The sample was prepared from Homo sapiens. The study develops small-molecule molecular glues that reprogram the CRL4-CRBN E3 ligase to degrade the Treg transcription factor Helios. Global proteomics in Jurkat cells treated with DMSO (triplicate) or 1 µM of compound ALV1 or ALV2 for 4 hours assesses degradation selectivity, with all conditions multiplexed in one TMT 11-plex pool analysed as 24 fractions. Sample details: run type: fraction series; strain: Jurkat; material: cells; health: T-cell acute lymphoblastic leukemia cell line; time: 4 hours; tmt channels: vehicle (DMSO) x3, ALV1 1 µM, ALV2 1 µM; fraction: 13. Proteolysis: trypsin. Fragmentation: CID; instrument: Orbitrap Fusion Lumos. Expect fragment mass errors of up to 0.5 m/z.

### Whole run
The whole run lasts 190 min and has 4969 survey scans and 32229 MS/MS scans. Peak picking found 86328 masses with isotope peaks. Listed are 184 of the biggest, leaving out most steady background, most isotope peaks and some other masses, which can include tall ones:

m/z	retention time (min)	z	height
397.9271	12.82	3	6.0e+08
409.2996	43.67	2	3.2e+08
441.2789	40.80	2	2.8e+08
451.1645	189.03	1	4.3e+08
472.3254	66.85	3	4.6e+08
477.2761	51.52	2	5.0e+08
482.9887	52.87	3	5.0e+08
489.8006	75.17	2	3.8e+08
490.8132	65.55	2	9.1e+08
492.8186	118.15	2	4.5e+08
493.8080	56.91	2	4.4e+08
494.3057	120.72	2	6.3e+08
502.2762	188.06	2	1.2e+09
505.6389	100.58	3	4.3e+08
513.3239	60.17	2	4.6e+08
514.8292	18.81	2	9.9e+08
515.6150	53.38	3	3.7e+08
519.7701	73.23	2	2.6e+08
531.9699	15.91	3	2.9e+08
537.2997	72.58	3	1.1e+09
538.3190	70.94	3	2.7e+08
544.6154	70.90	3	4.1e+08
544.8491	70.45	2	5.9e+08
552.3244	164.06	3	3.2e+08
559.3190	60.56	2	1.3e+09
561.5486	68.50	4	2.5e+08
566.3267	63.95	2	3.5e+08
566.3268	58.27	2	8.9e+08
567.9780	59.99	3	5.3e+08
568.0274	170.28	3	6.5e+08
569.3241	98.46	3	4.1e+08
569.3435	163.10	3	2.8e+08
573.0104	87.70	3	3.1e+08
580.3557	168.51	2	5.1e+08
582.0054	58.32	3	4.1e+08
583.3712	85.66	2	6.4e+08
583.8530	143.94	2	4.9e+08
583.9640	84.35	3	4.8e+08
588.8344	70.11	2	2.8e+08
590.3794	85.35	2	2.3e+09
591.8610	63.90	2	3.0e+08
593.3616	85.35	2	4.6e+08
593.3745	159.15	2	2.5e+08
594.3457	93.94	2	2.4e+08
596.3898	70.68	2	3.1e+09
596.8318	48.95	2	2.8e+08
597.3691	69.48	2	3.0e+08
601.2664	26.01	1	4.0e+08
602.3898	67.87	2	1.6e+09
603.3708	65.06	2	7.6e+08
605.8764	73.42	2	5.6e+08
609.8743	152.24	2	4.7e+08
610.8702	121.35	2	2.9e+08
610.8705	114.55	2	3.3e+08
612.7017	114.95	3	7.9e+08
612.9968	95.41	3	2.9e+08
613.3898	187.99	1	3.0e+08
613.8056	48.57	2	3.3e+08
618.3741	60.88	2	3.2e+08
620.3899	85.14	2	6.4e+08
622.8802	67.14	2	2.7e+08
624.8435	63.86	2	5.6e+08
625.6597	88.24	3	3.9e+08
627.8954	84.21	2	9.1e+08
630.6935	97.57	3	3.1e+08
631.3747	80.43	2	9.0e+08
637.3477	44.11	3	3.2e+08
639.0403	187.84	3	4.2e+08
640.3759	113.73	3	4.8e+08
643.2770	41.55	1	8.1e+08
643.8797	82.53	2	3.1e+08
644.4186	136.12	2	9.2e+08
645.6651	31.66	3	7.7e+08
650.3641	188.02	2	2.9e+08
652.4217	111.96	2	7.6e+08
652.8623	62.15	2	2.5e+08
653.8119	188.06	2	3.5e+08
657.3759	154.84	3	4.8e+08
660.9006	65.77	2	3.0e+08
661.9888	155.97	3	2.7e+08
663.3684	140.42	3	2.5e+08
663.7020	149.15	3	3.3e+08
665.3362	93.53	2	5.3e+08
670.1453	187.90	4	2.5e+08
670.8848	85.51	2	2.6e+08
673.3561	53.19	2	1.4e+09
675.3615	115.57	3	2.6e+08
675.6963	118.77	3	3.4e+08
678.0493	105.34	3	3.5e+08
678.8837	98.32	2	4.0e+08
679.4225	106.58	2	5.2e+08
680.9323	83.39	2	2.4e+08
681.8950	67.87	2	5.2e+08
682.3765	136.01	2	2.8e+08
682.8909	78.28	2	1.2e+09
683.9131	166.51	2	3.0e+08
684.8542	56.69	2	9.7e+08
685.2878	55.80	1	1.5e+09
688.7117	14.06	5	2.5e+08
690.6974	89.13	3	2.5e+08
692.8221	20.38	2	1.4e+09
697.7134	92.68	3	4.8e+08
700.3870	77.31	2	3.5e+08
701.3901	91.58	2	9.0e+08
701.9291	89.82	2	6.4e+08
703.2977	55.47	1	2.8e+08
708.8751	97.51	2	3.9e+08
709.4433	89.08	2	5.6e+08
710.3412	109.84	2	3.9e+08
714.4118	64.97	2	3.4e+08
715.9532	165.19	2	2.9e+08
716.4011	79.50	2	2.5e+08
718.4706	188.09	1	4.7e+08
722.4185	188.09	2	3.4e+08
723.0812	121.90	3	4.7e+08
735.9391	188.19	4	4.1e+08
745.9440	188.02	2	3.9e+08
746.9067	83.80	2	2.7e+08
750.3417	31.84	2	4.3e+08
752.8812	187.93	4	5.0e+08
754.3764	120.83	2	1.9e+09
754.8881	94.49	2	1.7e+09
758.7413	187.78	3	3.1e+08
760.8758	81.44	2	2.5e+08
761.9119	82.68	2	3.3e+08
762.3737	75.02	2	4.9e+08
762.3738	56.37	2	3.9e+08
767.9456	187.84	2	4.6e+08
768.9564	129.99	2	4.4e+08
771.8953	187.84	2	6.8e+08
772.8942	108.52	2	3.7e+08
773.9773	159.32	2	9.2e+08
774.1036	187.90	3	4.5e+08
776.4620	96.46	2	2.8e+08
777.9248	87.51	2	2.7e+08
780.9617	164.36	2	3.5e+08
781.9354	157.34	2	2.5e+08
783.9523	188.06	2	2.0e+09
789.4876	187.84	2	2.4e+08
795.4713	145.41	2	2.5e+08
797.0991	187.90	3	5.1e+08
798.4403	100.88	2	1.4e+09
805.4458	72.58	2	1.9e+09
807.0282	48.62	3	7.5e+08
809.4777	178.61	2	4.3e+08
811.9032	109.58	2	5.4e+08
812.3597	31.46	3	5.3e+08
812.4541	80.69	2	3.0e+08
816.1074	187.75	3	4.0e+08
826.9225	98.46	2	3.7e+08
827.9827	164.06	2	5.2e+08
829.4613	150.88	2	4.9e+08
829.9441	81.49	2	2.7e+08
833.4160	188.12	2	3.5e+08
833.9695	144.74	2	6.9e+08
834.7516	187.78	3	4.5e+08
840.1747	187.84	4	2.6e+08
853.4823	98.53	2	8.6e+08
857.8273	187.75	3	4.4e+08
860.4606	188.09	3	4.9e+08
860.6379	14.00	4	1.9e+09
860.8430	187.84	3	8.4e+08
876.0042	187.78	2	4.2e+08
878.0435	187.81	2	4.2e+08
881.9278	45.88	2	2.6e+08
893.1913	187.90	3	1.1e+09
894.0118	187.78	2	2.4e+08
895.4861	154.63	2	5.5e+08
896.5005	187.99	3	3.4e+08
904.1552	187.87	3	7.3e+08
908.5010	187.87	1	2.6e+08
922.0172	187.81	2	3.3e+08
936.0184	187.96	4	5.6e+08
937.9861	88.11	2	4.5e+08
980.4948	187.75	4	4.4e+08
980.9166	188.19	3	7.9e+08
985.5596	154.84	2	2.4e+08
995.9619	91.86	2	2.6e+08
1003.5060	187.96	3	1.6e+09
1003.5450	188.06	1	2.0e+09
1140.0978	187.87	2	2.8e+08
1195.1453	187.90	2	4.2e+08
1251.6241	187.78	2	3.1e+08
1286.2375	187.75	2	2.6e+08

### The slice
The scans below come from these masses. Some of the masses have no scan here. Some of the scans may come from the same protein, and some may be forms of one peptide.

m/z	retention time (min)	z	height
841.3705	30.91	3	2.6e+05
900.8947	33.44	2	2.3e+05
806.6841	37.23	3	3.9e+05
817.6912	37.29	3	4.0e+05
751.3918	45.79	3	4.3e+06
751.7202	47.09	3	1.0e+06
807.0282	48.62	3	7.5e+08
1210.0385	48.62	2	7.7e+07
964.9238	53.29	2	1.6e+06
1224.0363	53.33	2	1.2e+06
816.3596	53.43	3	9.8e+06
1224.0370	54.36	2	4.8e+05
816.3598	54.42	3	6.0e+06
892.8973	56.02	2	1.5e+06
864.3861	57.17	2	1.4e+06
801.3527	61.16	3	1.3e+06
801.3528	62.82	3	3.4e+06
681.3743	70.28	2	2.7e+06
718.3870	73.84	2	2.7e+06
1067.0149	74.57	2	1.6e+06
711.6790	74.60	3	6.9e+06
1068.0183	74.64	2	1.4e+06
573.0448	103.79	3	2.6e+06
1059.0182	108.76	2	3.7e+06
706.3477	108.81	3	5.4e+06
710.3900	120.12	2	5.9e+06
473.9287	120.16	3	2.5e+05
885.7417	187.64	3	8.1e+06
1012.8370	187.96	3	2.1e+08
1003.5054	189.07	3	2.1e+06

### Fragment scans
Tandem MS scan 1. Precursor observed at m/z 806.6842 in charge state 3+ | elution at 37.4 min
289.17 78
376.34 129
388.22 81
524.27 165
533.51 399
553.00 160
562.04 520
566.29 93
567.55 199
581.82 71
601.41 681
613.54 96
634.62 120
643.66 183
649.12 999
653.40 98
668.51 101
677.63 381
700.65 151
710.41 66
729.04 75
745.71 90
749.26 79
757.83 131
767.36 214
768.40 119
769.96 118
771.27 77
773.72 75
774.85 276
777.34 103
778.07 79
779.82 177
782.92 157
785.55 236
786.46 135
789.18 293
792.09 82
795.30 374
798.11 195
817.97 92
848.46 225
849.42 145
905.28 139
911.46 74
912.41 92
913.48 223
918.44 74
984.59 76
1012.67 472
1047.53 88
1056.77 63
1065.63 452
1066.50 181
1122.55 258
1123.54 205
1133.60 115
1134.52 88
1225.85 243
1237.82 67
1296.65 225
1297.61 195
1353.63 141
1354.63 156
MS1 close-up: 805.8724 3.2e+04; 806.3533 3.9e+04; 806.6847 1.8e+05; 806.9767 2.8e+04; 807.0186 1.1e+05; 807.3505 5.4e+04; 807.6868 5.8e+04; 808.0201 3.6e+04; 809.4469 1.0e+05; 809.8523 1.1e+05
Best candidate: (tmt)-N(-nh3)M(ox)GGPYGGGNYGPGGSGGSGGYGGR (0.65) / anything else (0.35)
Annotation: 289.17: y3; 524.27: y13-H2O^2; 533.51: y13^2; 553.00: y14-H2O^2; 562.04: y14^2; 566.29: y6; 643.66: y15^2; 649.12: b11^2; 653.40: y7; 668.51: b12-H2O^2; 677.63: b12^2; 700.65: y16^2; 710.41: y8; 729.04: y17^2; 767.36: y9; 768.40: y9 M+1; 782.92: b15^2; 848.46: b6; 849.42: b6 M+1; 911.46: y11; 1047.53: y13-H2O; 1056.77: b22-H2O^2; 1065.63: b22^2 or y13; 1122.55: y14 or b24^2; 1133.60: b10; 1134.52: b10 M+1; 1296.65: b11; 1297.61: b11 M+1; 1353.63: b12

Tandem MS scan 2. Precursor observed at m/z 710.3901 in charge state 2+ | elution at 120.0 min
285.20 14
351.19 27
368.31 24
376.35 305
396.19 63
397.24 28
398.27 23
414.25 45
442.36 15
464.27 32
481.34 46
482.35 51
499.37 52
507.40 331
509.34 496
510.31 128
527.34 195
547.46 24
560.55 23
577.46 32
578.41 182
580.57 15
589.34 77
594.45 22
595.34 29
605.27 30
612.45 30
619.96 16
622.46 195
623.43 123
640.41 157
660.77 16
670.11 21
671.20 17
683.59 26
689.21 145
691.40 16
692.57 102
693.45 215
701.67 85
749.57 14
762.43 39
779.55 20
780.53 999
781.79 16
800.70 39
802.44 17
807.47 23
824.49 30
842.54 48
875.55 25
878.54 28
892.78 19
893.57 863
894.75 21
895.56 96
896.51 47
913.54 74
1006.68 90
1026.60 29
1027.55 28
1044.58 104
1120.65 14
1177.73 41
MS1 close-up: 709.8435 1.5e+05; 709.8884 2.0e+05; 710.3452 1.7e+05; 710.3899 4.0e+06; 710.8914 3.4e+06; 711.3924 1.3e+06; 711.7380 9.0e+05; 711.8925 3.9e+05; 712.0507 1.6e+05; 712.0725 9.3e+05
Best candidate: EIGNIISDAMK(tmt) (0.99)
Annotation: 376.35: y1; 396.19: b4-H2O; 414.25: b4; 499.37: a5; 507.40: y2; 509.34: b5-H2O; 527.34: b5; 578.41: y3; 612.45: a6; 622.46: b6-H2O; 640.41: b6; 693.45: y4; 701.67: prec-H2O^2; 762.43: y5-H2O; 780.53: y5; 824.49: b8-H2O; 842.54: b8; 875.55: y6-H2O; 893.57: y6; 894.75: y6 M+1; 895.56: b9-H2O; 913.54: b9; 1006.68: y7; 1026.60: b10-H2O; 1044.58: b10; 1177.73: y9

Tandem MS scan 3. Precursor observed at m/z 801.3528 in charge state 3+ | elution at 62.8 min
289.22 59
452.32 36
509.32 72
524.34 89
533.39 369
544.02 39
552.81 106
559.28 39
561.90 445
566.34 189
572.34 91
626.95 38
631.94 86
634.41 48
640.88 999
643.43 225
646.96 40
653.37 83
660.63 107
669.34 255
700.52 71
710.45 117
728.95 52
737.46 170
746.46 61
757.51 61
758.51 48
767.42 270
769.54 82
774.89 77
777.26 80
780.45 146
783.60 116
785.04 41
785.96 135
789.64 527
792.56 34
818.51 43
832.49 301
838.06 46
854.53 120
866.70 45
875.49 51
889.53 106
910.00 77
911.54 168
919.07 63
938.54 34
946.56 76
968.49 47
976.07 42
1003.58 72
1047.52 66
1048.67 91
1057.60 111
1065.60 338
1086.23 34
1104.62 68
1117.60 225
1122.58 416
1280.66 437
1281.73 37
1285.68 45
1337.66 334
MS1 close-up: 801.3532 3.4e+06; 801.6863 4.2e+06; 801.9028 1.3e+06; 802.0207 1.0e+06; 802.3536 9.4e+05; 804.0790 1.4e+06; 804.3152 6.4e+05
Best candidate: (tmt)-N(-nh3)MGGPYGGGNYGPGGSGGSGGYGGR (0.70) / anything else (0.30)
Annotation: 289.22: y3; 452.32: y4; 509.32: y5; 524.34: y13-H2O^2; 533.39: y13^2; 552.81: y14-H2O^2; 561.90: y14^2; 566.34: y6; 572.34: b4; 634.41: y15-H2O^2; 640.88: b11^2; 643.43: y15^2; 653.37: y7; 660.63: b12-H2O^2; 669.34: b5 or b12^2; 700.52: y16^2; 710.45: y8; 728.95: y17^2; 737.46: b14-H2O^2; 746.46: b14^2; 757.51: y18^2; 767.42: y9; 774.89: b15^2; 785.96: y19^2; 818.51: b16^2; 832.49: b6; 838.06: b17-H2O^2; 854.53: y10; 875.49: b18^2; 889.53: b7; 910.00: b19-H2O^2; 911.54: y11; 919.07: b19^2; 938.54: b20-H2O^2; 946.56: b8; 968.49: y12; 976.07: b21^2; 1003.58: b9; 1047.52: y13-H2O; 1048.67: b22-H2O^2; 1057.60: b22^2; 1065.60: y13; 1086.23: b23^2; 1104.62: y14-H2O; 1117.60: b10; 1122.58: y14; 1280.66: b11; 1281.73: b11 M+1; 1285.68: y15; 1337.66: b12

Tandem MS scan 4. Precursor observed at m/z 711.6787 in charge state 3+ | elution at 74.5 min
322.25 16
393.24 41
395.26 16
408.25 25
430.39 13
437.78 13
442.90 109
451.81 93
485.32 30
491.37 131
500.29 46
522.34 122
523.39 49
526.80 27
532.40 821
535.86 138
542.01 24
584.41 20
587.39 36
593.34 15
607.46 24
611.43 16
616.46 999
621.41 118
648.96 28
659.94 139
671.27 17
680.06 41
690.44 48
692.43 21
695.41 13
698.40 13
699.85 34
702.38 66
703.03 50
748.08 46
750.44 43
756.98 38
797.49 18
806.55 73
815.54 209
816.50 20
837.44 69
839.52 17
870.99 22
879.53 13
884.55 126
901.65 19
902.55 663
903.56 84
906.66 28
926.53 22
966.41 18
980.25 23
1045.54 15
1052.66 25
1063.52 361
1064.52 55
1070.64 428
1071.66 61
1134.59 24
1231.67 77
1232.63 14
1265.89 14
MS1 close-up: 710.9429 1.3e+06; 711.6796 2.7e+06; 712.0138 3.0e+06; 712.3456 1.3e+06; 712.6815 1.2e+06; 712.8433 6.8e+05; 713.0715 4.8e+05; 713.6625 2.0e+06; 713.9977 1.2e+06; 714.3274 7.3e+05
Best candidate: (tmt)-EEVDLSPAPESEVEAM(ox)R (0.99)
Annotation: 322.25: y2; 393.24: y3; 451.81: b6^2; 522.34: y4; 532.40: y9^2; 535.86: b8^2; 584.41: b9^2; 587.39: b3; 607.46: y11-H2O^2; 616.46: y11^2; 621.41: y5; 648.96: b10^2; 659.94: y12^2; 692.43: b11^2; 702.38: b4; 748.08: b12-H2O^2; 750.44: y6; 756.98: b12^2; 806.55: b13^2; 815.54: b5; 816.50: b5 M+1; 837.44: y7; 870.99: b14^2; 884.55: b6-H2O; 902.55: b6; 903.56: b6 M+1; 906.66: b15^2; 980.25: b16^2; 1052.66: b8-H2O; 1063.52: y9; 1064.52: y9 M+1; 1070.64: b8; 1071.66: b8 M+1; 1134.59: y10; 1231.67: y11; 1232.63: y11 M+1

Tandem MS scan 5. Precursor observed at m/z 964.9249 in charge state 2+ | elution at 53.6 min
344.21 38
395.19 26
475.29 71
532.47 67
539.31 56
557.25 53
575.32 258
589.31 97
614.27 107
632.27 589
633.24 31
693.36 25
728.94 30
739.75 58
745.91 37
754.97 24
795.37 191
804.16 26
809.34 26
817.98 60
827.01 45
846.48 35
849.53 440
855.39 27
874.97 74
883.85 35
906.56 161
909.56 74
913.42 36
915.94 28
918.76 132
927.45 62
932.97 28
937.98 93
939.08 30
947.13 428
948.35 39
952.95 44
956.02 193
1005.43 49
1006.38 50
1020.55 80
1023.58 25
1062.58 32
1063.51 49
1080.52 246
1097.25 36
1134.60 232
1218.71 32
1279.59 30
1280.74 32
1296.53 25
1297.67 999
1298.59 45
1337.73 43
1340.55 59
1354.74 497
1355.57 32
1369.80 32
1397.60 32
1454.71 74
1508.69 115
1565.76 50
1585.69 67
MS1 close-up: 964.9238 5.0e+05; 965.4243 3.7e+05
Best candidate: (tmt)-NMGGPYGGGNYGPGGSGGSG (0.99)
Annotation: 344.21: b1; 475.29: b2; 532.47: b3; 557.25: y8-H2O; 575.32: y8; 589.31: b4; 614.27: y9-H2O; 632.27: y9; 633.24: y9 M+1; 795.37: y10; 849.53: b6; 906.56: b7; 909.56: y11; 956.02: prec-H2O^2; 1005.43: y13-H2O; 1006.38: y13-NH3; 1020.55: b9; 1023.58: y13; 1062.58: y14-H2O; 1063.51: y14-NH3; 1080.52: y14; 1134.60: b10; 1279.59: b11-H2O; 1280.74: b11-NH3; 1297.67: b11; 1298.59: b11 M+1; 1337.73: b12-NH3; 1340.55: y16; 1354.74: b12; 1355.57: b12 M+1; 1397.60: y17; 1454.71: y18; 1508.69: b14; 1565.76: b15; 1585.69: y19

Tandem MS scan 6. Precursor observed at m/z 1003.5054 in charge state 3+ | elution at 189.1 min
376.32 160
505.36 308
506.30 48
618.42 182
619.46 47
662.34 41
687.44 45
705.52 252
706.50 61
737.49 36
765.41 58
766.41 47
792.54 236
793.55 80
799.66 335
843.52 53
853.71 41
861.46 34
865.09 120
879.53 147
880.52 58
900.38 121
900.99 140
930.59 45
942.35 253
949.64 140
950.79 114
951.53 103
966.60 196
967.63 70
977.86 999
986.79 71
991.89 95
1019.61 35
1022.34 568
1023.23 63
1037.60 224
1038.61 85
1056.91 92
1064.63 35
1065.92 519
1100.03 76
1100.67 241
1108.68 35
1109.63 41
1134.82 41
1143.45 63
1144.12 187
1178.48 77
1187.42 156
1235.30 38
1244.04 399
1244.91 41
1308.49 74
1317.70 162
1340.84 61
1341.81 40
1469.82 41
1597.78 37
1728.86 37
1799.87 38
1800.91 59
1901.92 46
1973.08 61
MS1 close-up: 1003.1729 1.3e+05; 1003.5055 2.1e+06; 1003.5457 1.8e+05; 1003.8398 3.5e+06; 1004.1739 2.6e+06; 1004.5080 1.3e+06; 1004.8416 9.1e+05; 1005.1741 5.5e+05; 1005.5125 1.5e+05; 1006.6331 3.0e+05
Best candidate: (tmt)-LC(cam)YVALDFEQEMATAASSSSLEK(tmt) (0.99)
Annotation: 376.32: y1; 505.36: y2; 506.30: y2 M+1; 618.42: y3; 619.46: y3 M+1; 687.44: y4-H2O; 705.52: y4; 737.49: a4; 765.41: b4; 792.54: y5; 793.55: y5 M+1; 799.66: b11^2; 861.46: y6-H2O; 865.09: b12^2; 879.53: y6; 880.52: y6 M+1; 900.38: b13^2; 949.64: b6; 966.60: y7; 967.63: y7 M+1; 977.86: b15-H2O^2; 986.79: b15^2; 1019.61: y8-H2O; 1022.34: b16^2; 1037.60: y8; 1038.61: y8 M+1; 1064.63: b7; 1065.92: b17^2; 1100.03: b18-H2O^2; 1108.68: y9; 1340.84: b9; 1341.81: b9 M+1; 1597.78: b11; 1728.86: b12; 1799.87: b13

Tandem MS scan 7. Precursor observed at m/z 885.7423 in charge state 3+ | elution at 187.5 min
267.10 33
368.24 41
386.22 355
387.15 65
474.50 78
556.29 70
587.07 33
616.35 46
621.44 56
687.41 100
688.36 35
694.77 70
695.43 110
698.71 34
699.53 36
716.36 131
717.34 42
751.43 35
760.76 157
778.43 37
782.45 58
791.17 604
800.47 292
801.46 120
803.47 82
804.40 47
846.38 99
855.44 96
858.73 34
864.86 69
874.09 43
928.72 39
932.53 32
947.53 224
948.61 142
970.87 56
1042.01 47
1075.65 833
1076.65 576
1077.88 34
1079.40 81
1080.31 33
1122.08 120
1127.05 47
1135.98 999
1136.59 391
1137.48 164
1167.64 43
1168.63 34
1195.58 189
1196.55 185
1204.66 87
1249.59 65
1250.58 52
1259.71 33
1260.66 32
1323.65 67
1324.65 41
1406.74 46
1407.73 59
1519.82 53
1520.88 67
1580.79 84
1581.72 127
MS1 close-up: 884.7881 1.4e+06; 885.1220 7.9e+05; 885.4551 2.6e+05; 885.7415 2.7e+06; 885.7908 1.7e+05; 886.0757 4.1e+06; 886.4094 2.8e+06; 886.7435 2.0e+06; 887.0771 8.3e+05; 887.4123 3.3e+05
Best candidate: (tmt)-C(cam)PEALFQPSFLGM(ox)ESC(cam)GIHET (0.99)
Annotation: 368.24: y3-H2O; 386.22: y3; 387.15: y3 M+1; 556.29: y5; 616.35: b3; 687.41: b4; 688.36: b4 M+1; 698.71: y12^2; 716.36: y6; 717.34: y6 M+1; 751.43: b11-H2O^2; 760.76: b11^2; 791.17: y14^2; 800.47: b5; 801.46: b5 M+1; 803.47: y7; 804.40: y7 M+1; 928.72: y16^2; 932.53: y8; 947.53: b6; 948.61: b6 M+1; 1075.65: b7; 1076.65: b7 M+1; 1079.40: y9; 1080.31: y9 M+1; 1135.98: b18^2; 1136.59: y10; 1137.48: y10 M+1; 1249.59: y11; 1250.58: y11 M+1; 1259.71: b9; 1260.66: b9 M+1; 1406.74: b10; 1519.82: b11; 1580.79: y14

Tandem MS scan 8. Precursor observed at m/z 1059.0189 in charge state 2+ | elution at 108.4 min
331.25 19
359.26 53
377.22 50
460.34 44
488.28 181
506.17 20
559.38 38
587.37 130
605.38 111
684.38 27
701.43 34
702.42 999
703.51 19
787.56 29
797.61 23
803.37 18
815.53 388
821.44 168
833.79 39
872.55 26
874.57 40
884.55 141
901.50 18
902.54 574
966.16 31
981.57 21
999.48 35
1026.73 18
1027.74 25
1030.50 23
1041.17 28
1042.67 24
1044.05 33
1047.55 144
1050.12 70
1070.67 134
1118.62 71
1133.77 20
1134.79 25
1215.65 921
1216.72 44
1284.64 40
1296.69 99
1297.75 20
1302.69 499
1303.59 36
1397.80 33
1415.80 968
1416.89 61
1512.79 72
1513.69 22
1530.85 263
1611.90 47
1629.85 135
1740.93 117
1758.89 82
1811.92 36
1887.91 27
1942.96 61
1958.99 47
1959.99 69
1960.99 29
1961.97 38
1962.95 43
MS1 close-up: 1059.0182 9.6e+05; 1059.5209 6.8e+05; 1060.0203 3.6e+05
Compared with scan 4, the neutral mass is about 15.99 Da lighter. The peaks in common include that scan's b3, b4, b5, b6 and b8. Shifted by that mass: that scan's y3 to 377.22, y4 to 506.17, y5 to 605.38, y7 to 821.44, y9 to 1047.55.
Best candidate: (tmt)-EEVDLSPAPESEVEAMR (0.99)
Annotation: 331.25: a1; 377.22: y3; 460.34: a2; 488.28: b2; 506.17: y4; 559.38: a3; 587.37: b3; 605.38: y5; 684.38: b4-H2O; 702.42: b4; 703.51: b4 M+1; 787.56: a5; 797.61: b5-H2O; 803.37: y7-H2O; 815.53: b5; 821.44: y7; 874.57: a6; 884.55: b6-H2O; 902.54: b6; 981.57: b7-H2O; 999.48: b7; 1030.50: y9-NH3; 1042.67: a8; 1047.55: y9; 1050.12: prec-H2O^2; 1070.67: b8; 1118.62: y10; 1215.65: y11; 1216.72: y11 M+1; 1284.64: y12-H2O; 1296.69: b10; 1297.75: b10 M+1; 1302.69: y12; 1303.59: y12 M+1; 1397.80: y13-H2O; 1415.80: y13; 1416.89: y13 M+1; 1530.85: y14; 1611.90: b13; 1629.85: y15; 1740.93: b14; 1758.89: y16; 1811.92: b15; 1942.96: b16

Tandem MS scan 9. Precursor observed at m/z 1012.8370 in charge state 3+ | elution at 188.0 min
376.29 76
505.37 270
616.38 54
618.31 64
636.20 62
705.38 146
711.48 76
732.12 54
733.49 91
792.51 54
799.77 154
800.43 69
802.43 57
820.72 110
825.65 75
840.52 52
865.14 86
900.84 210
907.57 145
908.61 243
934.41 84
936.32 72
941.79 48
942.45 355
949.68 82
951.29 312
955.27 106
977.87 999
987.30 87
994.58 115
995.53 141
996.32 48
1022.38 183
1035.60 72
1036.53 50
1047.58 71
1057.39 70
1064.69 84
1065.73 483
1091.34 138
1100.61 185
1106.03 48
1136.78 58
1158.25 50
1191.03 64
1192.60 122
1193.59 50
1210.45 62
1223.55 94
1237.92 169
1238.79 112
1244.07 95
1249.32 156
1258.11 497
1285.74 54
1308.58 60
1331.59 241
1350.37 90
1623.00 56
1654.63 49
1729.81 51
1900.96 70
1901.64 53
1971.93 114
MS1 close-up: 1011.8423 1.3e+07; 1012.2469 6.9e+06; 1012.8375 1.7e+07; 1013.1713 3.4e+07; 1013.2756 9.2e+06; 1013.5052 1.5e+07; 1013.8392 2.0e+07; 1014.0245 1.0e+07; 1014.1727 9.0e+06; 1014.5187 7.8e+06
Best candidate: (tmt)-LC(cam)YVALDFEQEMATAASSS(fo)SLEK(tmt) (0.40) / (tmt)-LC(cam)YVALDFEQEMATAASS(fo)SSLEK(tmt) (0.25) / (tmt)-LC(cam)YVALDFEQEMATAASSSS(fo)LEK(tmt) (0.20)
Annotation, assuming the first: 376.29: y1; 505.37: y2; 618.31: y3; 705.38: y4; 711.48: y12-H2O^2; 799.77: b11^2; 802.43: y5-H2O; 820.72: y5; 865.14: b12^2; 900.84: b13^2; 907.57: y6; 949.68: b6; 951.29: b14^2; 977.87: b15-H2O^2; 987.30: y16^2; 994.58: y7; 1022.38: b16^2; 1035.60: y17-H2O^2; 1064.69: b7; 1065.73: y8 or b17^2; 1210.45: b20^2; 1237.92: y10; 1238.79: y10 M+1; 1308.58: y11; 1331.59: b22^2; 1900.96: b14; 1971.93: b15

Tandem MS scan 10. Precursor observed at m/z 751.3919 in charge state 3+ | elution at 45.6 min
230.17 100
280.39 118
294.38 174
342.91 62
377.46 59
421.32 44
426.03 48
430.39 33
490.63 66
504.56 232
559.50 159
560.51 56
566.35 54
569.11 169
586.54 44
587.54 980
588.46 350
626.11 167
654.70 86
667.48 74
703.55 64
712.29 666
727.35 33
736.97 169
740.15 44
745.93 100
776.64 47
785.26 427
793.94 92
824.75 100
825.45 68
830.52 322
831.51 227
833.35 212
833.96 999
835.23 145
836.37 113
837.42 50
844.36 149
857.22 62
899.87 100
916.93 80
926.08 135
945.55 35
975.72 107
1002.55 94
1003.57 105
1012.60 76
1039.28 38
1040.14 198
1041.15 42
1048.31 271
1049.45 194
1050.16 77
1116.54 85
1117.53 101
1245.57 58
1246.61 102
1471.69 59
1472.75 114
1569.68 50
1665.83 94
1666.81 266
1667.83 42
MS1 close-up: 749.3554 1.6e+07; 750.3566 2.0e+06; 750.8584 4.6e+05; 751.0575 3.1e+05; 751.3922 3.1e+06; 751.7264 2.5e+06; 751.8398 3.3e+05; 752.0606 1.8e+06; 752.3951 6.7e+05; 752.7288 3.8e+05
Best candidate: (tmt)-K(tmt)PPPEENGDYTYVER (0.99)
Annotation: 294.38: b1^2; 342.91: b2^2; 504.56: b5^2; 566.35: y4; 569.11: b6^2; 587.54: b1; 588.46: b1 M+1; 626.11: b7^2; 654.70: b8^2; 712.29: b9^2; 727.35: y12-H2O^2; 785.26: y13^2; 830.52: y6; 833.35: y14^2; 835.23: b11-H2O^2; 844.36: b11^2; 916.93: b12-NH3^2 or b12-H2O^2; 945.55: y7; 1002.55: y8; 1116.54: y9; 1245.57: y10; 1471.69: y12; 1665.83: y14

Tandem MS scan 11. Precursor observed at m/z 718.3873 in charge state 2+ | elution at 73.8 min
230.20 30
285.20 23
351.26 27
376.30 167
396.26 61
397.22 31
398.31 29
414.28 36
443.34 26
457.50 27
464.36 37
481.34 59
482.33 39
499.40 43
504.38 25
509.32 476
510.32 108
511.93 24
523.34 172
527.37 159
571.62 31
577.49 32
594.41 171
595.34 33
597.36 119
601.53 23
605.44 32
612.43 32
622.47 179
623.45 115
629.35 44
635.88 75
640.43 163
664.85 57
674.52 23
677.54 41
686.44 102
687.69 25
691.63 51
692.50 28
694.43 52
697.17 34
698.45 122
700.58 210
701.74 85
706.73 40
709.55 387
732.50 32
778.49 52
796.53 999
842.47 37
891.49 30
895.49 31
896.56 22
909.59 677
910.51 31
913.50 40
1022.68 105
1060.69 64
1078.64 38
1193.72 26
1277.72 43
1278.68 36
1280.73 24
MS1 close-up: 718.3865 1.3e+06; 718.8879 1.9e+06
Relative to scan 2, this peptide measures about 15.99 Da heavier. The peaks in common include that scan's b4, b5, b6, b8, b9 and y1. Moved by the same mass: scan 2's b10 to 1060.69, y2 to 523.34, y3 to 594.41, y5 to 796.53, y6 to 909.59.
Best candidate: EIGNIISDAM(ox)K(tmt) (0.99)
Annotation: 376.30: y1; 396.26: b4-H2O; 414.28: b4; 499.40: a5; 509.32: b5-H2O; 511.93: y7^2; 523.34: y2; 527.37: b5; 577.49: y3-NH3; 594.41: y3; 595.34: y3 M+1; 597.36: y9^2; 612.43: a6; 622.47: b6-H2O; 640.43: b6; 778.49: y5-H2O; 796.53: y5; 842.47: b8; 891.49: y6-H2O; 895.49: b9-H2O; 909.59: y6; 910.51: y6 M+1; 913.50: b9; 1022.68: y7; 1060.69: b10; 1193.72: y9

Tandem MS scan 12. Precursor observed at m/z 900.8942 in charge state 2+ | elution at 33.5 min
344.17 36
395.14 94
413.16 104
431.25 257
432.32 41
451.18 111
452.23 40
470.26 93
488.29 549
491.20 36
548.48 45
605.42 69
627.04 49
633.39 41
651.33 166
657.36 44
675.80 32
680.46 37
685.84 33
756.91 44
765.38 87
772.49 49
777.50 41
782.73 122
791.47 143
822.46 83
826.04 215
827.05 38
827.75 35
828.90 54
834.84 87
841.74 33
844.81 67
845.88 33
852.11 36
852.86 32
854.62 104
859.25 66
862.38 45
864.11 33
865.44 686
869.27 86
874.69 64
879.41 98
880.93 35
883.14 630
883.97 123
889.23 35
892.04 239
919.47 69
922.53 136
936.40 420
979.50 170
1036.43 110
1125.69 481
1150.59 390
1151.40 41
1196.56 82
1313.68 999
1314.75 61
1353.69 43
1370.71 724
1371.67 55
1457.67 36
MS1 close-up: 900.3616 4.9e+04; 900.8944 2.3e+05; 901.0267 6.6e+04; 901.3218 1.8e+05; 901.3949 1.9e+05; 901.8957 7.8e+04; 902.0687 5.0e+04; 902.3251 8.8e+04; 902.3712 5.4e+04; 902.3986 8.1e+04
Best candidate: (tmt)-NM(ox)GGPYGGGNYGPGGSGG (0.99)
Annotation: 344.17: b1; 413.16: y6-H2O; 431.25: y6; 432.32: y6 M+1; 470.26: y7-H2O; 488.29: y7; 491.20: b2; 605.42: b4; 633.39: y8-H2O; 651.33: y8; 765.38: y9; 822.46: y10; 862.38: y11-NH3; 865.44: b6; 879.41: y11; 892.04: prec-H2O^2; 919.47: y12-NH3; 922.53: b7; 936.40: y12; 979.50: b8; 1036.43: b9; 1150.59: b10; 1151.40: b10 M+1; 1196.56: y14; 1313.68: b11; 1314.75: b11 M+1; 1353.69: b12-NH3; 1370.71: b12; 1371.67: b12 M+1; 1457.67: y17

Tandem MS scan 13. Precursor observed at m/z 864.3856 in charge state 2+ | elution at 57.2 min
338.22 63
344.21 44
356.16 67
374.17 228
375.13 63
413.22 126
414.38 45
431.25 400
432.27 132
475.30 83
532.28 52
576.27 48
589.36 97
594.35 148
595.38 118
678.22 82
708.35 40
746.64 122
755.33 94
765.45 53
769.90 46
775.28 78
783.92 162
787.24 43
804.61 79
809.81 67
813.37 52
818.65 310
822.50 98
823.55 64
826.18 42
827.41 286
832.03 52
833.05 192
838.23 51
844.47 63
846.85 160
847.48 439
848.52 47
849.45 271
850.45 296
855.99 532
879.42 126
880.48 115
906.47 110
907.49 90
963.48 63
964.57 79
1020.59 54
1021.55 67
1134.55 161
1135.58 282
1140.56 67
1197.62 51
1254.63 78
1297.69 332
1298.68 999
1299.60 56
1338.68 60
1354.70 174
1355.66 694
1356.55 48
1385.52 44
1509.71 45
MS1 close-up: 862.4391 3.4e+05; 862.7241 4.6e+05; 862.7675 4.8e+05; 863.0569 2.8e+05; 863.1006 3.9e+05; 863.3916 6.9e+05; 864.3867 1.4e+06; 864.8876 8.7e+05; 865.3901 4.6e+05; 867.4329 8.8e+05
Against scan 5, this peptide measures about 201.08 Da lighter. Shared peaks include scan 5's b3, b4, b6, b7, b9, b10, b11 and b12. Shifted by that mass: that scan's y8 to 374.17 (y5 here), y9 to 431.25 (y6 here), y10 to 594.35 (y7 here), y11 to 708.35 (y8 here), y13 to 822.50 (y10 here).
Best candidate: (tmt)-NMGGPYGGGNYGPGGSG (0.99)
Annotation: 344.21: b1; 356.16: y5-H2O; 374.17: y5; 375.13: y5 M+1; 413.22: y6-H2O; 414.38: y6-H2O M+1; 431.25: y6; 432.27: y6 M+1; 475.30: b2; 532.28: b3; 576.27: y7-H2O; 589.36: b4; 594.35: y7; 708.35: y8; 765.45: y9; 822.50: y10; 823.55: y10 M+1; 849.45: b6; 879.42: y11; 906.47: b7; 963.48: b8; 1020.59: b9; 1134.55: b10; 1297.69: b11; 1354.70: b12

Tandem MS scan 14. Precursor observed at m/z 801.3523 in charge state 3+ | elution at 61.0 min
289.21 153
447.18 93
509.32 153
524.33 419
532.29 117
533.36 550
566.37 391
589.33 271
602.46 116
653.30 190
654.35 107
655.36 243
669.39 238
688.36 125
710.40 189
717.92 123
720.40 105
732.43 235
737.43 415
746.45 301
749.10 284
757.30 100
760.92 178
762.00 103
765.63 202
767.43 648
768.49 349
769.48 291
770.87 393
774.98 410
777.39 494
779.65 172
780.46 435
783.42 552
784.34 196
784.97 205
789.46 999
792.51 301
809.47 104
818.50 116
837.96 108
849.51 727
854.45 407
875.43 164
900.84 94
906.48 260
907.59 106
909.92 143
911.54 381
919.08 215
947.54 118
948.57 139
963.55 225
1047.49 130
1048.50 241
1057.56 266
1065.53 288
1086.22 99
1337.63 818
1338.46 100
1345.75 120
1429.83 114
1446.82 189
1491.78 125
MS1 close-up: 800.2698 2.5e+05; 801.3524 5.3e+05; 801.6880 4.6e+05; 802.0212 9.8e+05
Against scan 5, the neutral mass is about 473.20 Da heavier. The peaks in common include scan 5's b3, b4, b6 and b7.
Best candidate: (tmt)-NMGGPYGGGN(-nh3)YGPGGSGGSGGYGGR (0.70) / anything else (0.30)
Annotation: 289.21: y3; 509.32: y5; 532.29: b3; 533.36: y13^2; 566.37: y6; 589.33: b4; 653.30: y7; 654.35: y7 M+1; 669.39: b12^2 or b5-NH3; 710.40: y8; 717.92: b13^2; 720.40: y17^2; 737.43: b14-H2O^2; 746.45: b14^2; 749.10: y18^2; 767.43: y9; 768.49: y9 M+1; 774.98: b15^2; 777.39: y19^2; 809.47: b16-H2O^2; 818.50: b16^2; 837.96: b17-H2O^2; 849.51: b6; 854.45: y10; 875.43: b18^2; 906.48: b7; 909.92: b19-H2O^2; 911.54: y11; 919.08: b19^2; 947.54: b20^2; 963.55: b8; 1047.49: y13-H2O; 1048.50: b22-H2O^2 or y13-NH3; 1057.56: b22^2; 1065.53: y13; 1086.22: b23^2; 1337.63: b12; 1338.46: b12 M+1; 1491.78: b14

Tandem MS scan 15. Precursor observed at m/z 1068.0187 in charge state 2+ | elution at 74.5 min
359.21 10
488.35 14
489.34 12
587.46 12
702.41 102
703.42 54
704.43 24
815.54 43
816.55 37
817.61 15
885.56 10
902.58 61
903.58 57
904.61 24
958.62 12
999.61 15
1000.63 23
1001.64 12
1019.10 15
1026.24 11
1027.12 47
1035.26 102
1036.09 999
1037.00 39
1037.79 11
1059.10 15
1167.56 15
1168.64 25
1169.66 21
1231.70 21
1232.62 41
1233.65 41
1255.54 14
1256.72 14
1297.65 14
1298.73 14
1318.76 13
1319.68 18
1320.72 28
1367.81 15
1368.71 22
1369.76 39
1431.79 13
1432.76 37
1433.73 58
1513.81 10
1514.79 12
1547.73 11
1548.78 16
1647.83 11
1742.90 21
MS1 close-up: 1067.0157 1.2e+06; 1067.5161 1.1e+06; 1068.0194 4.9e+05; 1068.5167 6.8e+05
Best candidate: (tmt)-EEVDLSPAPESEVEAM(ox)R picked at isotope +2 (0.90)
Annotation: 702.41: b4; 703.42: b4 M+1; 815.54: b5; 902.58: b6; 1231.70: y11

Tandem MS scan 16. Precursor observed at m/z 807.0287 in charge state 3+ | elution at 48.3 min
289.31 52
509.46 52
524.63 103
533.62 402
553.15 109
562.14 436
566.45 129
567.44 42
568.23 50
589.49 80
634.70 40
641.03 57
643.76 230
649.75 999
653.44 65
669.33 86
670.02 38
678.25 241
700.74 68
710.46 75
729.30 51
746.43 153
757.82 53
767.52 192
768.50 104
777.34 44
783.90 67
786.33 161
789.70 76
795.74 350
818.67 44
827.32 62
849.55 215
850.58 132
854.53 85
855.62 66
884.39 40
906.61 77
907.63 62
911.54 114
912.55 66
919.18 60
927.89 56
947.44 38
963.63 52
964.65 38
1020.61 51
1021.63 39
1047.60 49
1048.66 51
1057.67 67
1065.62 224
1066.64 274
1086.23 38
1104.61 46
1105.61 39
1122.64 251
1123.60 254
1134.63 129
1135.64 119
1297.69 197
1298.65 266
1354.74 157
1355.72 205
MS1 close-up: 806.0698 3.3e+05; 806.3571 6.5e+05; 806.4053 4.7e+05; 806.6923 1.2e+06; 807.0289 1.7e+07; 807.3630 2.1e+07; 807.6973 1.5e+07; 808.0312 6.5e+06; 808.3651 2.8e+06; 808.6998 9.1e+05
Relative to scan 5, the neutral mass is about 490.23 Da heavier. Shared peaks include that scan's b4, b6, b7, b9, b10, b11 and b12. Shifted by that mass: that scan's y8 to 1065.62 (y13 here), y9 to 1122.64 (y14 here).
Best candidate: (tmt)-NMGGPYGGGNYGPGGSGGSGGYGGR (0.99)
Annotation: 289.31: y3; 509.46: y5; 533.62: y13^2; 562.14: y14^2; 566.45: y6; 567.44: y6 M+1; 589.49: b4; 643.76: y15^2; 649.75: b11^2; 653.44: y7; 678.25: b12^2; 710.46: y8; 767.52: y9; 768.50: y9 M+1; 786.33: y19^2; 849.55: b6; 850.58: b6 M+1; 854.53: y10; 906.61: b7; 911.54: y11; 912.55: y11 M+1; 963.63: b8; 964.65: b8 M+1; 1020.61: b9; 1021.63: b9 M+1; 1047.60: y13-H2O; 1065.62: y13; 1104.61: y14-H2O; 1122.64: y14; 1134.63: b10; 1297.69: b11; 1354.74: b12

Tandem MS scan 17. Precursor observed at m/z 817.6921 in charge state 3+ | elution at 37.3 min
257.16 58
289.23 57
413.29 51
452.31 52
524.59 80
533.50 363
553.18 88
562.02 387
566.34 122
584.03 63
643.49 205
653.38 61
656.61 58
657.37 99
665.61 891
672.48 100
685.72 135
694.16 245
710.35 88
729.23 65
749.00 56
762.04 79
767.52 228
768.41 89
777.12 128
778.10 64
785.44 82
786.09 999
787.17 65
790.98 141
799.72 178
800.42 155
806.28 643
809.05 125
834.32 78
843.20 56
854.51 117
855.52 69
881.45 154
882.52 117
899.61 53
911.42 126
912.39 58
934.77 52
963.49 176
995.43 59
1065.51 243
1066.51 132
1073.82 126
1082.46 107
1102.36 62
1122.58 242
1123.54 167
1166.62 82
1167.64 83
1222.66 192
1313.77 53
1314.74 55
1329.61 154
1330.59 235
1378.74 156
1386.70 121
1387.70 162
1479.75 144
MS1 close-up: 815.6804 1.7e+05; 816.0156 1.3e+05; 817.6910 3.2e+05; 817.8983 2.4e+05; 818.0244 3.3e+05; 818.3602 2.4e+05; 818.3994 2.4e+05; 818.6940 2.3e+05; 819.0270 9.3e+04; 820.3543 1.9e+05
Against scan 16, this peptide measures about 31.99 Da heavier. Recurring here: that scan's y10, y11, y13, y13^2, y14, y14^2, y15^2 and y19^2. Shifted by that mass, divided by the ion's charge: that scan's b6 to 881.45, b8 to 995.43, b10 to 1166.62, b11 to 1329.61, b11^2 to 665.61.
Best candidate: (tmt)-NM(diox)GGPYGGGNYGPGGSGGSGGYGGR (0.80) / anything else (0.20)
Annotation: 289.23: y3; 452.31: y4; 533.50: y13^2; 562.02: y14^2; 566.34: y6; 643.49: y15^2; 653.38: y7; 665.61: b11^2; 694.16: b12^2; 710.35: y8; 762.04: b14-H2O^2; 767.52: y9; 768.41: y9 M+1; 777.12: y19-H2O^2; 786.09: y19^2; 799.72: b15^2; 843.20: b16^2; 854.51: y10; 855.52: y10 M+1; 881.45: b6; 911.42: y11; 912.39: y11 M+1; 995.43: b8; 1065.51: y13; 1066.51: y13 M+1; 1122.58: y14; 1123.54: y14 M+1; 1166.62: b10; 1329.61: b11; 1386.70: b12

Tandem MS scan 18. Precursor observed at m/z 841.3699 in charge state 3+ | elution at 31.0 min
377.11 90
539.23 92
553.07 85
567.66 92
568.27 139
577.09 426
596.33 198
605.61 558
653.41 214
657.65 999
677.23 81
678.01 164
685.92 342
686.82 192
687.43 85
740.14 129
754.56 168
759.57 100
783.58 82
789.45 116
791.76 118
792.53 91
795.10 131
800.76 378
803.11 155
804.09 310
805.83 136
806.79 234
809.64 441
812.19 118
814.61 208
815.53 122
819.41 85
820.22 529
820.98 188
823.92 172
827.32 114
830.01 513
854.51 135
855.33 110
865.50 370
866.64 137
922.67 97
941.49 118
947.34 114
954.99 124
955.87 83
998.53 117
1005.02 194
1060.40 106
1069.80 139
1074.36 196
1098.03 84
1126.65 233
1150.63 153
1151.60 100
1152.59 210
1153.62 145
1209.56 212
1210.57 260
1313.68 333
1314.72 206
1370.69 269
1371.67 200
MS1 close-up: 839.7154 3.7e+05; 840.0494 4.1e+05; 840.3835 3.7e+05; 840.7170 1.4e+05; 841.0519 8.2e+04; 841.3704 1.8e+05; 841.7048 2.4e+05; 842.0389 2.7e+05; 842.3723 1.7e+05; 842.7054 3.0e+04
Against scan 12, this peptide measures about 721.31 Da heavier. Recurring here: that scan's b6, b10, b11 and b12. Shifted by that mass: that scan's y6 to 1152.59 (y14 here), y7 to 1209.56 (y15 here).
Best candidate: (tmt)-NM(ox)GGPYGGGNYGPGGSGGSGGYGGRS (0.99)
Annotation: 539.23: y5; 577.09: y14^2; 596.33: y6; 605.61: y15^2; 653.41: y7; 685.92: b12^2; 800.76: y19^2; 854.51: y10; 865.50: b6; 866.64: b6 M+1; 941.49: y11; 954.99: b20-H2O^2; 998.53: y12; 1074.36: b22^2; 1150.63: b10; 1151.60: b10 M+1; 1152.59: y14; 1153.62: y14 M+1; 1209.56: y15; 1313.68: b11; 1314.72: b11 M+1; 1370.69: b12; 1371.67: b12 M+1

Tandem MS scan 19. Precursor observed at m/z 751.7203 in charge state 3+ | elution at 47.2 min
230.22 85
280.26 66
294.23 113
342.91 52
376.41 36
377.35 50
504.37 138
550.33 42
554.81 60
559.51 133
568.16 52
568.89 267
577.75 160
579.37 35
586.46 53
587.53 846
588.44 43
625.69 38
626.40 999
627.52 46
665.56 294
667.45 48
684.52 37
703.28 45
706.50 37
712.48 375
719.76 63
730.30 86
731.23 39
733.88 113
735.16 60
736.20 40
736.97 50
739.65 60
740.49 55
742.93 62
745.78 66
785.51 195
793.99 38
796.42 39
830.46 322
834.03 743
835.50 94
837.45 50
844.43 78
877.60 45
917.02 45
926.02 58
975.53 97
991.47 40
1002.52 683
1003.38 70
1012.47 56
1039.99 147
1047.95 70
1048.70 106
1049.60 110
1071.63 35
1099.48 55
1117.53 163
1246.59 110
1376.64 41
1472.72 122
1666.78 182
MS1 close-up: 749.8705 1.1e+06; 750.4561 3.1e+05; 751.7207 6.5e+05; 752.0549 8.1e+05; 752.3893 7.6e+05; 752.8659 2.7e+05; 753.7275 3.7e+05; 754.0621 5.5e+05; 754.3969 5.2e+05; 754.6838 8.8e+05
Compared with scan 10, the neutral mass is about 0.99 Da heavier. The peaks in common include scan 10's b2^2, b5^2, b6^2, b7^2, b9^2, b11^2, y6 and y8.
Best candidate: (tmt)-K(tmt)PPPEEN(deam)GDYTYVER (0.99)
Annotation: 294.23: b1^2; 342.91: b2^2; 504.37: b5^2; 550.33: y9-H2O^2; 559.51: a1 or y9^2; 568.89: b6^2; 587.53: b1; 588.44: b1 M+1; 626.40: b7^2; 684.52: b2; 712.48: b9^2; 736.97: y12^2; 745.78: prec-H2O^3; 793.99: b10^2; 830.46: y6; 834.03: y14^2; 835.50: b11-H2O^2; 844.43: b11^2; 917.02: b12-H2O^2; 926.02: b12^2; 975.53: b13^2; 1002.52: y8; 1003.38: y8 M+1; 1039.99: b14^2; 1099.48: y9-H2O; 1117.53: y9; 1246.59: y10; 1472.72: y12; 1666.78: y14

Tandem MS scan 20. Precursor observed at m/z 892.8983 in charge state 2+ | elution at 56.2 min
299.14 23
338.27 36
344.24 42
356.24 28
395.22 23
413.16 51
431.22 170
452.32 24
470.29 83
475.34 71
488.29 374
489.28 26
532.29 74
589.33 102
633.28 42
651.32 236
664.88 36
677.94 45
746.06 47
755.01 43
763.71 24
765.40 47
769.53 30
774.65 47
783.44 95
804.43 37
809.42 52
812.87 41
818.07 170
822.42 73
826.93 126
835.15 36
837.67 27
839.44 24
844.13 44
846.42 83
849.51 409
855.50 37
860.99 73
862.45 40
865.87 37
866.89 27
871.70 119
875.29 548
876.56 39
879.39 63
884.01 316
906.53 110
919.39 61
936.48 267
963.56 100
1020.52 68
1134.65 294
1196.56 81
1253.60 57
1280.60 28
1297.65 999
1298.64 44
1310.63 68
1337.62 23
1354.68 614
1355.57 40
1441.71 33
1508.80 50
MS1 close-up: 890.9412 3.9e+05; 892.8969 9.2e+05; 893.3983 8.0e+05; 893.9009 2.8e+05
Compared with scan 12, the neutral mass is about 15.99 Da lighter. Recurring here: that scan's y6, y7, y8, y9, y10, y11, y12 and y14. Shifted by that mass: that scan's b2 to 475.34, b4 to 589.33, b6 to 849.51, b7 to 906.53, b8 to 963.56.
Best candidate: (tmt)-NMGGPYGGGNYGPGGSGG (0.99)
Annotation: 344.24: b1; 413.16: y6-H2O; 431.22: y6; 470.29: y7-H2O; 475.34: b2; 488.29: y7; 489.28: y7 M+1; 532.29: b3; 589.33: b4; 633.28: y8-H2O; 651.32: y8; 765.40: y9; 804.43: y10-H2O; 822.42: y10; 849.51: b6; 862.45: y11-NH3; 879.39: y11; 884.01: prec-H2O^2; 906.53: b7; 919.39: y12-NH3; 936.48: y12; 963.56: b8; 1020.52: b9; 1134.65: b10; 1196.56: y14; 1253.60: y15; 1280.60: b11-NH3; 1297.65: b11; 1298.64: b11 M+1; 1310.63: y16; 1337.62: b12-NH3; 1354.68: b12; 1355.57: b12 M+1; 1441.71: y17; 1508.80: b14

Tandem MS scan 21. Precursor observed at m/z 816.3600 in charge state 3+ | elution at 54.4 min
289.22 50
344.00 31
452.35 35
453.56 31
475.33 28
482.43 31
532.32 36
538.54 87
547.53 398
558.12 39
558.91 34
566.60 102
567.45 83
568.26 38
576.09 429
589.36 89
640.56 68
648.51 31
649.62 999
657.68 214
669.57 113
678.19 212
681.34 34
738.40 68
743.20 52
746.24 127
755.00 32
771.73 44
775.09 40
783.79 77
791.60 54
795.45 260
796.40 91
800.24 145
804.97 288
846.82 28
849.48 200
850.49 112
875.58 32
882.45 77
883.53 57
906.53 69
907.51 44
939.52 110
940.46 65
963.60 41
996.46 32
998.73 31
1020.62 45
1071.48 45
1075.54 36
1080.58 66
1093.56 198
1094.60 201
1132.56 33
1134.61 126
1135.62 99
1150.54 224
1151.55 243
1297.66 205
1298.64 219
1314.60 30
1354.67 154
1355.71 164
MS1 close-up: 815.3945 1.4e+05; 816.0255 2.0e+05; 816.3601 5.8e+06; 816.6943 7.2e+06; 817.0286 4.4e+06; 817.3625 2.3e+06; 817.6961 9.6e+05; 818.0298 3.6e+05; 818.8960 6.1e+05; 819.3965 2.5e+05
Compared with scan 16, the neutral mass is about 27.99 Da heavier. Recurring here: scan 16's b8, b9, b10, b11, b11^2, b12, b12^2 and y3. Shifted by that mass: that scan's y7 to 681.34, y8 to 738.40, y9 to 795.45, y10 to 882.45, y11 to 939.52.
Best candidate: (tmt)-NMGGPYGGGNYGPGGSGGS(fo)GGYGGR (0.85) / anything else (0.15)
Annotation: 289.22: y3; 452.35: y4; 475.33: b2; 532.32: b3; 538.54: y13-H2O^2; 547.53: y13^2; 576.09: y14^2; 589.36: b4; 649.62: b11^2; 657.68: y15^2; 678.19: b12^2; 681.34: y7; 738.40: y8; 755.00: b14^2; 795.45: y9; 796.40: y9 M+1; 800.24: y19^2; 849.48: b6; 850.49: b6 M+1; 882.45: y10; 906.53: b7; 907.51: b7 M+1; 939.52: y11; 940.46: y11 M+1; 963.60: b8; 996.46: y12; 998.73: b21^2; 1020.62: b9; 1075.54: y13-H2O; 1093.56: y13; 1132.56: y14-H2O; 1134.61: b10; 1135.62: b10 M+1; 1150.54: y14; 1297.66: b11; 1354.67: b12; 1355.71: b12 M+1

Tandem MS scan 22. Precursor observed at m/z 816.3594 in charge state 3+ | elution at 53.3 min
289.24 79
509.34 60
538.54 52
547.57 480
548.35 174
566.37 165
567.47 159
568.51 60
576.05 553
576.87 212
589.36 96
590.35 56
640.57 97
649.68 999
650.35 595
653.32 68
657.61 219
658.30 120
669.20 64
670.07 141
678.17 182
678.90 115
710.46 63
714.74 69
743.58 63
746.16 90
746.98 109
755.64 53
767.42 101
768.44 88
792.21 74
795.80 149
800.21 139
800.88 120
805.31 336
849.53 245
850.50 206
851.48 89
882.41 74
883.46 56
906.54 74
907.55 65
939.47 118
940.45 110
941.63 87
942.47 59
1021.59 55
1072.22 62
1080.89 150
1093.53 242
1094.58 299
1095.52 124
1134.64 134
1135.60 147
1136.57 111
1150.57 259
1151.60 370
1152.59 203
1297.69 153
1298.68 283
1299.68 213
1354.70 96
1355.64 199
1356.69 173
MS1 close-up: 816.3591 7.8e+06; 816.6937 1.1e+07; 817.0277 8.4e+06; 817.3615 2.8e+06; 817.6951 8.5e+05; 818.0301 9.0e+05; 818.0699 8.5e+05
Same precursor as scan 21. A modification may sit on another residue here, which would move the fragments between the two sites. The peaks in common include that scan's y10, y11, y13, y13^2, y14, y14^2, y15^2 and y19^2.
Best candidate: (tmt)-NMGGPYGGGNYGPGGS(fo)GGSGGYGGR (0.85) / anything else (0.15)
Annotation: 289.24: y3; 509.34: y5; 538.54: y13-H2O^2; 547.57: y13^2; 566.37: y6; 576.05: y14^2; 589.36: b4; 649.68: b11^2; 653.32: y7; 657.61: y15^2; 678.17: b12^2; 710.46: y8; 746.16: b14-H2O^2; 767.42: y9; 800.21: y19^2; 849.53: b6; 882.41: y10; 906.54: b7; 939.47: y11; 1093.53: y13; 1134.64: b10; 1150.57: y14; 1297.69: b11; 1354.70: b12

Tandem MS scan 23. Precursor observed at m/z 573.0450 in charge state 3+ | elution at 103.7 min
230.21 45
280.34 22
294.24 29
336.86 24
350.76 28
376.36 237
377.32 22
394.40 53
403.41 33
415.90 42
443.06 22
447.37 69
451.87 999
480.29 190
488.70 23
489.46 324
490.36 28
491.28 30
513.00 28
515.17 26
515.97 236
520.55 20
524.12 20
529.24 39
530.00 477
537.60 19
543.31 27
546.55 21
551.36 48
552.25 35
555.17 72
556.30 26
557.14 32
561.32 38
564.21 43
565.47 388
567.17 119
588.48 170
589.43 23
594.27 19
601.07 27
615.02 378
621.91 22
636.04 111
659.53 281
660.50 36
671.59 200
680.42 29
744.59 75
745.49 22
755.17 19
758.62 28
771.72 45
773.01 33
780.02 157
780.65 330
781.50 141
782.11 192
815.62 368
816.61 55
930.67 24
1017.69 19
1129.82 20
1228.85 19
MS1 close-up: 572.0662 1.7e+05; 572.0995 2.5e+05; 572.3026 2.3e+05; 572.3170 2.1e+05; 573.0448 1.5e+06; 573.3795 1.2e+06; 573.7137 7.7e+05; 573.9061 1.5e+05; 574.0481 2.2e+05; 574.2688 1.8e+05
Best candidate: (tmt)-K(tmt)LSDGVAVLK(tmt) (0.99)
Annotation: 294.24: b1^2; 376.36: y1; 377.32: y1 M+1; 394.40: b3^2; 451.87: b4^2; 480.29: b5^2; 489.46: y2; 490.36: y2 M+1; 530.00: b6^2; 565.47: b7^2; 567.17: prec-H2O^3; 588.48: y3; 589.43: y3 M+1; 615.02: b8^2; 659.53: y4; 660.50: y4 M+1; 671.59: b9^2; 758.62: y5; 815.62: y6; 816.61: y6 M+1; 930.67: y7; 1017.69: y8; 1129.82: b7; 1228.85: b8

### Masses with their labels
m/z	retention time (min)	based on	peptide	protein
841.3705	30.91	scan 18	(tmt)-NM(ox)GGPYGGGNYGPGGSGGSGGYGGRS	HNRNPA2B1
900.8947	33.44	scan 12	(tmt)-NM(ox)GGPYGGGNYGPGGSGG	HNRNPA2B1
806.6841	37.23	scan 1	(tmt)-N(-nh3)M(ox)GGPYGGGNYGPGGSGGSGGYGGR (uncertain)	HNRNPA2B1, if the peptide is right
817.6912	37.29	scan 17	(tmt)-NM(diox)GGPYGGGNYGPGGSGGSGGYGGR (uncertain)	HNRNPA2B1, if the peptide is right
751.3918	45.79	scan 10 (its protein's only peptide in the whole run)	(tmt)-K(tmt)PPPEENGDYTYVER	ALKBH3 (rests on one peptide)
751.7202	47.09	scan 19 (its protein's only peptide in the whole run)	(tmt)-K(tmt)PPPEEN(deam)GDYTYVER	ALKBH3 (rests on one peptide)
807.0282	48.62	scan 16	(tmt)-NMGGPYGGGNYGPGGSGGSGGYGGR	HNRNPA2B1
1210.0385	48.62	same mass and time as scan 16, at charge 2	(tmt)-NMGGPYGGGNYGPGGSGGSGGYGGR	HNRNPA2B1
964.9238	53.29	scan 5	(tmt)-NMGGPYGGGNYGPGGSGGSG	HNRNPA2B1
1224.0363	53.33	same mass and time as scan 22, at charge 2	(tmt)-NMGGPYGGGNYGPGGS(fo)GGSGGYGGR	HNRNPA2B1
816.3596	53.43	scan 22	(tmt)-NMGGPYGGGNYGPGGS(fo)GGSGGYGGR	HNRNPA2B1
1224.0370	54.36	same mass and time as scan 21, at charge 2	(tmt)-NMGGPYGGGNYGPGGSGGS(fo)GGYGGR	HNRNPA2B1
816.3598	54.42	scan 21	(tmt)-NMGGPYGGGNYGPGGSGGS(fo)GGYGGR	HNRNPA2B1
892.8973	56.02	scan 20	(tmt)-NMGGPYGGGNYGPGGSGG	HNRNPA2B1
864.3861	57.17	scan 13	(tmt)-NMGGPYGGGNYGPGGSG	HNRNPA2B1
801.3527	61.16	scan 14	(tmt)-NMGGPYGGGN(-nh3)YGPGGSGGSGGYGGR (uncertain)	HNRNPA2B1, if the peptide is right
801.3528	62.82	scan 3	(tmt)-N(-nh3)MGGPYGGGNYGPGGSGGSGGYGGR (uncertain)	HNRNPA2B1, if the peptide is right
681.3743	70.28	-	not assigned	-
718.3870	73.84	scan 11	EIGNIISDAM(ox)K(tmt)	HSPD1
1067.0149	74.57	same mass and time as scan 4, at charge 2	(tmt)-EEVDLSPAPESEVEAM(ox)R	AAR2
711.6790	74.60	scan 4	(tmt)-EEVDLSPAPESEVEAM(ox)R	AAR2
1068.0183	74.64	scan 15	(tmt)-EEVDLSPAPESEVEAM(ox)R picked at isotope +2	AAR2
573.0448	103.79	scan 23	(tmt)-K(tmt)LSDGVAVLK(tmt)	HSPD1
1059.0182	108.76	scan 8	(tmt)-EEVDLSPAPESEVEAMR	AAR2
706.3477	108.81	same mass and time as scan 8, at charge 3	(tmt)-EEVDLSPAPESEVEAMR	AAR2
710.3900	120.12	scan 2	EIGNIISDAMK(tmt)	HSPD1
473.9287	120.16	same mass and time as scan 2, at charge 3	EIGNIISDAMK(tmt)	HSPD1
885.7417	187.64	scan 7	(tmt)-C(cam)PEALFQPSFLGM(ox)ESC(cam)GIHET	ACTB (or a close relative)
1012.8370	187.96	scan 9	(tmt)-LC(cam)YVALDFEQEMATAASSS(fo)SLEK(tmt) (site uncertain)	ACTB (or a close relative)
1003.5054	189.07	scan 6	(tmt)-LC(cam)YVALDFEQEMATAASSSSLEK(tmt)	ACTB (or a close relative)

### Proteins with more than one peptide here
- Scans 2, 11 and 23: 2 peptides of 60 kDa heat shock protein, mitochondrial (HSPD1, P10809). These scans cover residues 181-191 and 396-405 of its 573 residues.
- Scans 5, 12, 13, 16, 18, 20, 21 and 22: 5 peptides of Heterogeneous nuclear ribonucleoproteins A2/B1 (HNRNPA2B1, P22626). These scans cover residues 326-351 of its 353 residues. Scans 1, 3, 14 and 17 may belong here too.
- Scans 6, 7 and 9: 2 peptides of Actin, cytoplasmic 1 (ACTB, P60709). These scans cover residues 216-238 and 257-277 of its 375 residues. Each could also come from a close relative.